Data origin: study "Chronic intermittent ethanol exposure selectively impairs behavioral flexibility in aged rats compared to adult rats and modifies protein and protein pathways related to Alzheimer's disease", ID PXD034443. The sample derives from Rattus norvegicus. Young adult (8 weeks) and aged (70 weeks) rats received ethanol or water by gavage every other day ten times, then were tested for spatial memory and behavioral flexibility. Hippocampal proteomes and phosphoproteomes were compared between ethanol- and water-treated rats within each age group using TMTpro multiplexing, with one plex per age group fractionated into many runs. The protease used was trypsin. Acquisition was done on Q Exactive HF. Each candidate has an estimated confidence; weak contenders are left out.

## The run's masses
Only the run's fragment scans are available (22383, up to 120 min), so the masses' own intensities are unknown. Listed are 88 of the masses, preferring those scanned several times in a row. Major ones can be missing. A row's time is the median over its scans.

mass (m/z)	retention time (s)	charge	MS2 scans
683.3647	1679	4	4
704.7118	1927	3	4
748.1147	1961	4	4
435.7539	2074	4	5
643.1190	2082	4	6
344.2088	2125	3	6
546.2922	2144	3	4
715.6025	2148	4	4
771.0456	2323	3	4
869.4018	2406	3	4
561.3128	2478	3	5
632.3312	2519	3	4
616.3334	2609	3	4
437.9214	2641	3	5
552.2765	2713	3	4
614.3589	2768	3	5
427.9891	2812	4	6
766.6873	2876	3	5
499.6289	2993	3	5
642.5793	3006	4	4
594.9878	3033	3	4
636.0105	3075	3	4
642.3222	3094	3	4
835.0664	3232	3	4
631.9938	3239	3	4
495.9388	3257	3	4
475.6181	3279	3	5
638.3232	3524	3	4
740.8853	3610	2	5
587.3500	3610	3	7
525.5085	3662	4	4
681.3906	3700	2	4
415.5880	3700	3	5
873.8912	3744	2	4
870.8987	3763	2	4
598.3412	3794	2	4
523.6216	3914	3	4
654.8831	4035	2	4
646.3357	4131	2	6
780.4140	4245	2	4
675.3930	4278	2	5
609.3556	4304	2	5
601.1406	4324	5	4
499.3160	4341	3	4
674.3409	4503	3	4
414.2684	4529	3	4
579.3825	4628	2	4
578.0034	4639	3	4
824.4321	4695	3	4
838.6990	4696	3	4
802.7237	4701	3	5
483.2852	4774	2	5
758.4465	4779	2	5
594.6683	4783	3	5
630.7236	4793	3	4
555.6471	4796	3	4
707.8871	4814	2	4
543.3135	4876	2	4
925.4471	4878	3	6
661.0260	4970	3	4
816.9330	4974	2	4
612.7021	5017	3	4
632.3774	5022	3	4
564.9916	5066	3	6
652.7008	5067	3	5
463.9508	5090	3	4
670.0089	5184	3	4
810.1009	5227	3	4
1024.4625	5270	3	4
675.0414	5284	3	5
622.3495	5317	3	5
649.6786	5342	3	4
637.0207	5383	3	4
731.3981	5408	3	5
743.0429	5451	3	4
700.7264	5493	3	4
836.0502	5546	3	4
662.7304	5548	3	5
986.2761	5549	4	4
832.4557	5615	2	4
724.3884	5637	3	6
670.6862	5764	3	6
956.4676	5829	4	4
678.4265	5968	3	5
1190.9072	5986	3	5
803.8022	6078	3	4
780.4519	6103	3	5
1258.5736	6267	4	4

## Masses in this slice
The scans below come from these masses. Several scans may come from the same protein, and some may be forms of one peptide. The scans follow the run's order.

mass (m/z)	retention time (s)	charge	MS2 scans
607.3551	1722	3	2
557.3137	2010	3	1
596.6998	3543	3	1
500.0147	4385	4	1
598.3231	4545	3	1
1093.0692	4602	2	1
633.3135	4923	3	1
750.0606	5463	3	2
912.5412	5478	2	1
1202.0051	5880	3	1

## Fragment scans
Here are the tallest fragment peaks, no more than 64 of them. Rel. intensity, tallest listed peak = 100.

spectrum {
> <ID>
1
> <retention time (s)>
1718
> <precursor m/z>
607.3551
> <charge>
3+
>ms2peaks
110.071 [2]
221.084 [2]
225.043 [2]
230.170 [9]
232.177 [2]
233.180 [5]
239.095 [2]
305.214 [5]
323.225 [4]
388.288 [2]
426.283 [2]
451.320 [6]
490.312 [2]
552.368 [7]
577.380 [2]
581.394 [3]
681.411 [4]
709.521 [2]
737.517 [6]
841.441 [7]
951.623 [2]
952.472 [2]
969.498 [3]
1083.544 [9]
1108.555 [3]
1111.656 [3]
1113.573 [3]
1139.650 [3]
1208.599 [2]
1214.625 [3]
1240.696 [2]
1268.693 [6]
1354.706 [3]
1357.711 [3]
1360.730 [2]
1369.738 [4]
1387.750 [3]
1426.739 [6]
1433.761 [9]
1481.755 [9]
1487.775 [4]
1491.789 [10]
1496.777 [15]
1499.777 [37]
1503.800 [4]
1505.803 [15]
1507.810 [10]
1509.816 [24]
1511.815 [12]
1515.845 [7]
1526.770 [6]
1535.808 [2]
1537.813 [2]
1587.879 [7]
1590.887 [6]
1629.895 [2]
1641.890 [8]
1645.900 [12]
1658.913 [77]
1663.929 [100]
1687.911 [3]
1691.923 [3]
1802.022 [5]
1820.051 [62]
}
Identified fragments: 1820.051 prec, 1083.544 y(6), 841.441 y(4), 552.368 y(2), 451.320 y(1), 737.517 b(1), 1268.693 b(5), 305.214 whole tag, 1369.738 b(6), 681.411 y(3), 1139.650 b(4), 1111.656 a(4), 969.498 y(5), 1240.696 a(5), 490.312 b(3)++, 951.623 a(3), 709.521 a(1), 426.283 b(2)++, 952.472 y(5)-NH3
Match: (tmtpro)-K(tmtpro)NQC(cam)ETK(tmtpro) - 0.90

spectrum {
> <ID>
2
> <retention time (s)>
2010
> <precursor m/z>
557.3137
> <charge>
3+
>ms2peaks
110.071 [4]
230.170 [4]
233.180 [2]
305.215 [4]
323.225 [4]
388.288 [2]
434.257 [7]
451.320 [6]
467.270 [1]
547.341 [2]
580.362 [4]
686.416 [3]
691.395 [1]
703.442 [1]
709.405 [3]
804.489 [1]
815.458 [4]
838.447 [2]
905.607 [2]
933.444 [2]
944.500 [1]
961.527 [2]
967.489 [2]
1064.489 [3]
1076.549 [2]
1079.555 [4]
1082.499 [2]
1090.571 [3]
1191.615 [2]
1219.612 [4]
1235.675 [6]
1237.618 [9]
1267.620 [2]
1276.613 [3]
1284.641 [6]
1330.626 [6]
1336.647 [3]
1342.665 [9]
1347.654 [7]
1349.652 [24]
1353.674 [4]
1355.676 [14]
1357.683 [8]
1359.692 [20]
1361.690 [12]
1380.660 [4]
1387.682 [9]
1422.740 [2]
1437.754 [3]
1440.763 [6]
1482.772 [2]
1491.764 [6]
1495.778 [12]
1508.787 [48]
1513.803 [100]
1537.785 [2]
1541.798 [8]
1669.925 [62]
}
Identified fragments: 1669.925 prec, 434.257 b(1), 451.320 y(1), 1219.612 b(7), 305.215 whole tag, 580.362 y(2), 815.458 b(4)-NH3, 686.416 b(3)-NH3, 709.405 y(3), 1090.571 b(6), 961.527 b(5), 967.489 y(5), 1191.615 a(7), 838.447 y(4), 547.341 b(2), 944.500 b(5)-NH3, 703.442 b(3), 691.395 y(3)-H2O
Match: (tmtpro)-ELREEEEK(tmtpro) - 0.90

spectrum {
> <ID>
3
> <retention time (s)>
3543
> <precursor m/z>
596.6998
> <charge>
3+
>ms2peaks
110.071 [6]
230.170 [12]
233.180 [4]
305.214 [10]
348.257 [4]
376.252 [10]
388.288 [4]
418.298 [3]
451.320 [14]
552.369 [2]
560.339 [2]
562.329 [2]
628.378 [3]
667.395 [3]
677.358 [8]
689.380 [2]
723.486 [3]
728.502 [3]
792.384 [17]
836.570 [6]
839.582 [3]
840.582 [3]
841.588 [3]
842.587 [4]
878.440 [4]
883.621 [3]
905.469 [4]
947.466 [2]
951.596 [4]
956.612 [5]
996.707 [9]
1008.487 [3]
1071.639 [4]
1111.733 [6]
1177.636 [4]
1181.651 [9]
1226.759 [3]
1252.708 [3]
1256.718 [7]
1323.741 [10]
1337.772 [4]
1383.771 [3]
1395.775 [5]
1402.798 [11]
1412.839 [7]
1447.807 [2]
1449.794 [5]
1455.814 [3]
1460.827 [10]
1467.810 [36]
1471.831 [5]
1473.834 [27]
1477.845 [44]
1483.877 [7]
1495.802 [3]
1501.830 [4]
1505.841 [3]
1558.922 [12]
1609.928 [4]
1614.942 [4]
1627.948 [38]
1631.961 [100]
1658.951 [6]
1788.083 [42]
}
Identified fragments: 1788.083 prec, 792.384 b(4), 451.320 y(1), 376.252 b(1), 305.214 whole tag, 996.707 y(3), 677.358 b(3), 1412.839 y(6), 1111.733 y(4), 905.469 b(5), 348.257 a(1), 1337.772 b(6), 1226.759 y(5), 883.621 y(2), 562.329 b(2)
Match: (tmtpro)-AWDDLK(tmtpro)K(tmtpro) - 0.99

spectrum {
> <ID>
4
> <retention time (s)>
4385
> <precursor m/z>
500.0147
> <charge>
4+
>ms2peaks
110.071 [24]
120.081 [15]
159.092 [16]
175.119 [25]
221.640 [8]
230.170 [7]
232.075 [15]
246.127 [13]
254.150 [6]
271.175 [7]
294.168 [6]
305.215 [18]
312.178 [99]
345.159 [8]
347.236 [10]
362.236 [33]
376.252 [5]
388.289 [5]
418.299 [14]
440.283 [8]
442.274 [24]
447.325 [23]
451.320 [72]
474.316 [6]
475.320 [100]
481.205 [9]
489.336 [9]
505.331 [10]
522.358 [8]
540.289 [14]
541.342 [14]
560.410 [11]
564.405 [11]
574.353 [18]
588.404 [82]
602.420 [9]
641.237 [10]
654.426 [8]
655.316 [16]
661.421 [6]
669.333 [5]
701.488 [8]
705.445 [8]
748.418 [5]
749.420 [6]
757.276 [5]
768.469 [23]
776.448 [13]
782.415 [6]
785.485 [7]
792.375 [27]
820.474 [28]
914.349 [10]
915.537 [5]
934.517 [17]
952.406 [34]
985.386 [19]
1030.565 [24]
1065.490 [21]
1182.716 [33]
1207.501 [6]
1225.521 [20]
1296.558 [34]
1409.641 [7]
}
Identified fragments: 475.320 b(2), 312.178 y(2), 588.404 b(3), 1296.558 y(10), 952.406 y(7), 362.236 b(1), 792.375 y(6), 175.119 y(1), 110.071 imm(H), 447.325 a(2), 1065.490 y(8), 1225.521 y(9), 305.215 whole tag, 655.316 y(5), 232.075 internal-AC(cam), 540.289 y(4), 560.410 a(3), 481.205 internal-HDLD, 701.488 b(4), 345.159 internal-IAC(cam), 1409.641 y(11), 1207.501 y(9)-H2O, 294.168 y(2)-H2O
Match: (tmtpro)-GLLIAC(cam)LC(cam)HDLDHR - 0.99

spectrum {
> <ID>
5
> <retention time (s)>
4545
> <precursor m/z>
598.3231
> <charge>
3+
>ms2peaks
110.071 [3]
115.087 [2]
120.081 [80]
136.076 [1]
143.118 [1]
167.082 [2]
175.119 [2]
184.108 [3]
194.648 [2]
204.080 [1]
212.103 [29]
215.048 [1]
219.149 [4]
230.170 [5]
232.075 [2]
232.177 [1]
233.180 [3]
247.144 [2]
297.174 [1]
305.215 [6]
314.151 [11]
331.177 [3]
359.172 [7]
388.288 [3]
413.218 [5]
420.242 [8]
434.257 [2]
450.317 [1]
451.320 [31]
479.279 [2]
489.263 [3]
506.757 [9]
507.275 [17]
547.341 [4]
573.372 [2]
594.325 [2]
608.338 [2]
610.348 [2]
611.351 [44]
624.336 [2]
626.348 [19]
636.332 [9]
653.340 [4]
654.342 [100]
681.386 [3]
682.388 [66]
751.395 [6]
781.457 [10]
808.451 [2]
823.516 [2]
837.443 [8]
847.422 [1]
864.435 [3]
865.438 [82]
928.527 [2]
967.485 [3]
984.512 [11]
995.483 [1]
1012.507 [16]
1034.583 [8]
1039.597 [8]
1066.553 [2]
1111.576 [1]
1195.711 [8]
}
Identified fragments: 654.342 b(3), 865.438 b(5), 120.081 imm(F), 682.388 y(3), 611.351 y(2), 451.320 y(1), 212.103 internal-PN, 626.348 a(3), 507.275 b(2), 1012.507 b(6), 984.512 a(6), 781.457 y(4), 636.332 b(3)-H2O, 420.242 b(1), 837.443 a(5), 359.172 internal-FPN, 751.395 b(4), 305.215 whole tag, 219.149 internal-FV-CO, 489.263 b(2)-H2O, 184.108 internal-PN-CO, 594.325 y(2)-NH3, 479.279 a(2), 928.527 y(5), 232.075 internal-AC(cam), 247.144 internal-FV, 204.080 internal-AC(cam)-CO, 847.422 b(5)-H2O, 995.483 b(6)-NH3, 1111.576 b(7)
Match: (tmtpro)-DSFPNFVAC(cam)K(tmtpro) - 0.99

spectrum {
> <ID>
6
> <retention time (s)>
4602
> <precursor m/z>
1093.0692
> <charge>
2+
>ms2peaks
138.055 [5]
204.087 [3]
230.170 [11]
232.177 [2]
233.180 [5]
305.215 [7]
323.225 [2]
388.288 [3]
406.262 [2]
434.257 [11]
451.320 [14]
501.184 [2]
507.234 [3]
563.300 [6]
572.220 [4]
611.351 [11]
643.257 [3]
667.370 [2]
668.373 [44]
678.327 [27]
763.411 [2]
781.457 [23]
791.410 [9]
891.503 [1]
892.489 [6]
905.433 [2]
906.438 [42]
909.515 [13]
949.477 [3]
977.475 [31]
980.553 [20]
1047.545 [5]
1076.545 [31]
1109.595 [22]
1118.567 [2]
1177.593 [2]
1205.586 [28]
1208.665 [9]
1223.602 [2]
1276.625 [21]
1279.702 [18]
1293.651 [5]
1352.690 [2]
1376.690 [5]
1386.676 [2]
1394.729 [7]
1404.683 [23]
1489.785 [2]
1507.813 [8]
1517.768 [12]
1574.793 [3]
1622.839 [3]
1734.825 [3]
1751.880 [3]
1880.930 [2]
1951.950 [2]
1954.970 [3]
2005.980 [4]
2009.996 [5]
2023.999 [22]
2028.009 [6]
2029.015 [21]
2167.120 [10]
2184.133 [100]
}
Identified fragments: 668.373 y(3), 906.438 b(5), 977.475 b(6), 1076.545 b(7), 1205.586 b(8), 678.327 b(3), 781.457 y(4), 1404.683 b(10), 1109.595 y(7), 1276.625 b(9), 980.553 y(6), 1279.702 y(9), 451.320 y(1), 909.515 y(5), 1517.768 b(11), 611.351 y(2), 434.257 b(1), 1208.665 y(8), 791.410 b(4), 1507.813 y(11), 305.215 whole tag, 1394.729 y(10), 563.300 b(2), 892.489 y(5)-NH3, 1376.690 a(10), 1574.793 b(12), 1622.839 y(12), 1751.880 y(13), 949.477 a(6), 1734.825 b(13), 406.262 a(1), 1177.593 a(8), 763.411 a(4), 1386.676 b(10)-H2O
Match: (tmtpro)-EEDLDAVEAQIGC(cam)K(tmtpro) - 0.99

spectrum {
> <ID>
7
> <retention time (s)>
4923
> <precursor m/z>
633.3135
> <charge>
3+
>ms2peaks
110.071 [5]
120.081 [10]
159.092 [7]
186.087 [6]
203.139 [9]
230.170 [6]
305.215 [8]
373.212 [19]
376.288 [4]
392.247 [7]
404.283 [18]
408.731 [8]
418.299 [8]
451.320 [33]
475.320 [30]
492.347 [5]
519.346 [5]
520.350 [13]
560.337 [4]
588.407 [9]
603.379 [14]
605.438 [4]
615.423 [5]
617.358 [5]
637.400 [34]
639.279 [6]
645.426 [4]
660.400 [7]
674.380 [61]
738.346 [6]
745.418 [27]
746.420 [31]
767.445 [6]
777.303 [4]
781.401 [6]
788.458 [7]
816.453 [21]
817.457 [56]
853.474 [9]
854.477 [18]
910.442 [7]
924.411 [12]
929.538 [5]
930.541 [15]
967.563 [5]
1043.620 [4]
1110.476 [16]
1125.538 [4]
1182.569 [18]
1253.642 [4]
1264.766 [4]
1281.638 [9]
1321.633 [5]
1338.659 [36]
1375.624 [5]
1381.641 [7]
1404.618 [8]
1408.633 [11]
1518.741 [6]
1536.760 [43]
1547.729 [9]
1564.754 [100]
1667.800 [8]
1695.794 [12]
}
Identified fragments: 1564.754 b(13), 1536.760 a(13), 1338.659 b(11), 475.320 b(2), 1182.569 b(9), 404.283 b(1), 1110.476 y(11), 603.379 b(3), 1695.794 b(14), 924.411 y(9), 203.139 y(2), 1281.638 b(10), 1547.729 b(13)-NH3, 1667.800 a(14), 305.215 whole tag, 788.458 b(5), 660.400 b(4), 1321.633 b(11)-NH3, 1253.642 a(10), 376.288 a(1)
Match: (tmtpro)-VAQGQGEGEVGPEMAL and a sodium ion in place of a proton (+21.982 Da), position not fixed by the fragments - 0.90

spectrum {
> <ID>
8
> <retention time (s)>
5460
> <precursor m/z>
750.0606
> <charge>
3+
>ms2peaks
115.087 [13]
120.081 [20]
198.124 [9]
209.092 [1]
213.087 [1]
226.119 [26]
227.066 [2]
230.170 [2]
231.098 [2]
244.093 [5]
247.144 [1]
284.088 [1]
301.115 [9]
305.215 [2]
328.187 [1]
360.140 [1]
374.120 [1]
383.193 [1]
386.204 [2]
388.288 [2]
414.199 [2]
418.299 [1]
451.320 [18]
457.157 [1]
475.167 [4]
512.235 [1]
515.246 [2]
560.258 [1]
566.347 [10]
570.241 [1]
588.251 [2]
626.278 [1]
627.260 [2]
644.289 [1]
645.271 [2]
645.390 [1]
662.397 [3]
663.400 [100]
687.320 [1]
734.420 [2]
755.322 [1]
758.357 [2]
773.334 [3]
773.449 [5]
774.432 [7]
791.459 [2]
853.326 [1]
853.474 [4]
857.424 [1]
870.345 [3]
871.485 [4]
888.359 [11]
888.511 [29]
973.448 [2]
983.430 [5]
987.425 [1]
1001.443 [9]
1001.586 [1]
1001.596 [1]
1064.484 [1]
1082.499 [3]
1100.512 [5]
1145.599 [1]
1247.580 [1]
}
Identified fragments: 663.400 y(3), 888.511 y(5), 226.119 internal-PQ, 120.081 imm(F), 451.320 y(1), 888.359 b(8), 566.347 y(2), 301.115 b(3), 1001.443 b(9), 198.124 internal-PQ-CO, 774.432 y(4)-NH3, 244.093 b(2), 773.449 y(4)-H2O, 983.430 b(9)-H2O, 1100.512 b(10), 871.485 y(5)-NH3, 475.167 internal-TEED, 870.345 b(8)-H2O, 773.334 b(7), 1082.499 b(10)-H2O, 414.199 b(4), 791.459 y(4), 305.215 whole tag, 515.246 b(5), 386.204 a(4), 227.066 b(2)-NH3, 231.098 internal-TE, 973.448 a(9), 627.260 b(6)-NH3, 755.322 b(7)-H2O, 1247.580 b(11), 644.289 b(6), 626.278 b(6)-H2O, 374.120 internal-EED, 360.140 internal-TEE, 645.390 y(3)-H2O, 1001.596 y(6), 213.087 internal-PD, 328.187 internal-DIV, 284.088 b(3)-NH3, 247.144 internal-VF
Match: DQGLTEEDIVFLPQPDK(tmtpro) - 0.99

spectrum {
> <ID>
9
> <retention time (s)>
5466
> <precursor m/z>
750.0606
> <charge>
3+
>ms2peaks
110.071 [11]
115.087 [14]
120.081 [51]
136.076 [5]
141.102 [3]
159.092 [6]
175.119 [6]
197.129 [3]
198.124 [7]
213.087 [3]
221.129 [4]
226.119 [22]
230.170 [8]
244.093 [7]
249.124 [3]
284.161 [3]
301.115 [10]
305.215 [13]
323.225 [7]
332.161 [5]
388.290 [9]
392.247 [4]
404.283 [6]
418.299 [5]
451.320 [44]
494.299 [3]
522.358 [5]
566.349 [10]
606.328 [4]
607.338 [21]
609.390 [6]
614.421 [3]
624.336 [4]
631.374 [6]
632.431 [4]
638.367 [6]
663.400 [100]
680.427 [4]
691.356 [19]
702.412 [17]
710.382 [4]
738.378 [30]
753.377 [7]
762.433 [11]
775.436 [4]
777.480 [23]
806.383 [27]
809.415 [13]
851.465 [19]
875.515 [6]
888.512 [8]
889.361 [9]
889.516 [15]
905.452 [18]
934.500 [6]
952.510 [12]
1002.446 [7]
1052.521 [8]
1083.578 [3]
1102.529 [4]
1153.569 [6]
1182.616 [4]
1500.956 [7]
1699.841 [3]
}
The same precursor as scan 8 and at about the same time. Shared peaks include scan 8's b(2), b(3), y(1), y(2), y(3) and y(5).
Identified fragments: 663.400 y(3), 120.081 imm(F), 451.320 y(1), 305.215 whole tag, 301.115 b(3), 566.349 y(2), 888.512 y(5), 244.093 b(2)
Match: DQGLTEEDIVFLPQPDK(tmtpro) - 0.75 or something unlisted - 0.25

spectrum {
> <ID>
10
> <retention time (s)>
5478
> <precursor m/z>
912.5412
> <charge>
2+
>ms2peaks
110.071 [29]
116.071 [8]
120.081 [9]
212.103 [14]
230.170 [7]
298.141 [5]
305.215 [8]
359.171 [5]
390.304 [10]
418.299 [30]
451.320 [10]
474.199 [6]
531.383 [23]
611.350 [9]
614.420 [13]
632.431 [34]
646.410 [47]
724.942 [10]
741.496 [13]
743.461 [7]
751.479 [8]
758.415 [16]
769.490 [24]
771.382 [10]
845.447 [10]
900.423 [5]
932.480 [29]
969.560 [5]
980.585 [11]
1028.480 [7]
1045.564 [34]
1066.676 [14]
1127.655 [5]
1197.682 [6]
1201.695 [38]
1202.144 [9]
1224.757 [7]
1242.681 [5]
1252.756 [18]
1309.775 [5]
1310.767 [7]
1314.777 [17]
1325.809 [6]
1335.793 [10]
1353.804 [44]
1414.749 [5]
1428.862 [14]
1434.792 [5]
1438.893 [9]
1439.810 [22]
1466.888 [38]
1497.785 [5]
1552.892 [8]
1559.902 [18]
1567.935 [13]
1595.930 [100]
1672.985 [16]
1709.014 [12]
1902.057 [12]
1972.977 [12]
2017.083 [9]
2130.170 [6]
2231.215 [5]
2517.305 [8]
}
Identified fragments: 1595.930 b(8), 1353.804 b(6), 1466.888 b(7), 418.299 b(1), 1252.756 b(5), 758.415 y(6), 1066.676 b(4), 1567.935 a(8), 1709.014 b(9), 1335.793 b(6)-H2O, 390.304 a(1), 724.942 b(7)-H2O++, 1438.893 a(7), 116.071 y(1), 305.215 whole tag, 1224.757 a(5), 1325.809 a(6)
Match: (tmtpro)-IK(tmtpro)SEWTLELP - 0.99

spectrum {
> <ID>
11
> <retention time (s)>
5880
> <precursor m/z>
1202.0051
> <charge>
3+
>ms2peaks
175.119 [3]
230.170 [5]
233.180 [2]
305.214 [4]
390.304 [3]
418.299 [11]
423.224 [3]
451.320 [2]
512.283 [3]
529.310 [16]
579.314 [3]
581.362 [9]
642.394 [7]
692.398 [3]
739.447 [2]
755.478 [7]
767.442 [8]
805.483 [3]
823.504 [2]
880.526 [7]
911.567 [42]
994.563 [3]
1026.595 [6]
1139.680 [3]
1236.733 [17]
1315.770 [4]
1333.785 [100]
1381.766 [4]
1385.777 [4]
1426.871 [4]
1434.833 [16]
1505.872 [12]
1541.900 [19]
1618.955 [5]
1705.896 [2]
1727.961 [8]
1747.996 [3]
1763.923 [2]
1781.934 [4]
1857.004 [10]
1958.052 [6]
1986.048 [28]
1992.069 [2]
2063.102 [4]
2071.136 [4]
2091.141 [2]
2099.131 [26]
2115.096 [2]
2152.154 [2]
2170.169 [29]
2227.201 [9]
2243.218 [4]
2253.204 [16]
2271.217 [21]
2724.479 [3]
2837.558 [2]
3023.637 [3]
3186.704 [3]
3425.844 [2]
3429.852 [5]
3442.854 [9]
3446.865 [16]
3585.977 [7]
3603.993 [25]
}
Identified fragments: 1333.785 y(13), 911.567 y(9), 2170.169 b(13), 1986.048 b(11), 2099.131 b(12), 3603.993 prec, 2271.217 b(14), 1541.900 b(7), 1236.733 y(12), 529.310 y(5), 1434.833 y(14), 2253.204 b(14)-H2O, 1505.872 y(15), 418.299 b(1), 1857.004 b(10), 581.362 b(2), 1727.961 b(9), 767.442 b(3), 880.526 b(4), 642.394 y(6), 755.478 y(7), 1026.595 y(10), 1958.052 a(11), 1618.955 y(16), 2063.102 y(20), 1426.871 b(6), 2071.136 a(12), 1315.770 y(13)-H2O, 305.214 whole tag, 2243.218 a(14), 423.224 internal-PPLD, 390.304 a(1), 3186.704 y(26), 2724.479 y(23), 175.119 y(1), 1139.680 y(11), 994.563 b(5), 579.314 internal-PPLDGV, 3023.637 y(25), 1747.996 y(17), 512.283 y(5)-NH3, 739.447 a(3), 2152.154 b(13)-H2O, 2837.558 y(24)
Match: (tmtpro)-LYWINK(tmtpro)DGEEELATPPLDGVILPGVTR - 0.99

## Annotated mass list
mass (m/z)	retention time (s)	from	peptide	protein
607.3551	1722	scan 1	(tmtpro)-K(tmtpro)NQC(cam)ETK(tmtpro)	Ptgds
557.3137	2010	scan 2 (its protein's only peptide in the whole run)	(tmtpro)-ELREEEEK(tmtpro)	Zmat2 (rests on one peptide)
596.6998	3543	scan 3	(tmtpro)-AWDDLK(tmtpro)K(tmtpro)	Fbxo3
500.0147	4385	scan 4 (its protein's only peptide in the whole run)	(tmtpro)-GLLIAC(cam)LC(cam)HDLDHR	Pde10a (rests on one peptide)
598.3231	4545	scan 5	(tmtpro)-DSFPNFVAC(cam)K(tmtpro)	Ndufb7
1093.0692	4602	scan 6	(tmtpro)-EEDLDAVEAQIGC(cam)K(tmtpro)	Fbxo3
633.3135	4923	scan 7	(tmtpro)-VAQGQGEGEVGPEMAL and a sodium ion in place of a proton (+21.982 Da), position not fixed by the fragments	Ndufb7
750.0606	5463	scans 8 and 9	DQGLTEEDIVFLPQPDK(tmtpro)	Ptgds
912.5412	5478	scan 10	(tmtpro)-IK(tmtpro)SEWTLELP	Bcat1
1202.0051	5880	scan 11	(tmtpro)-LYWINK(tmtpro)DGEEELATPPLDGVILPGVTR	Bcat1

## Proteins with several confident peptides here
- Scans 1 and 8: 2 peptides of Prostaglandin-H2 D-isomerase (Ptgds, P22057). These scans cover residues 86-92 and 169-185 of its 189 residues. Scan 9 may belong here too.
- Scans 3 and 6: 2 peptides of F-box only protein 3 (Fbxo3, D4ABP9). These scans cover residues 99-105 and 124-137 of its 480 residues.
- Scans 5 and 7: 2 peptides of NADH dehydrogenase [ubiquinone] 1 beta subcomplex subunit 7 (Ndufb7, D3ZLT1). These scans cover residues 72-81 and 122-137 of its 137 residues.
- Scans 10 and 11: 2 peptides of Branched-chain-amino-acid aminotransferase, cytosolic (Bcat1, P54690). These scans cover residues 290-316 and 402-411 of its 411 residues.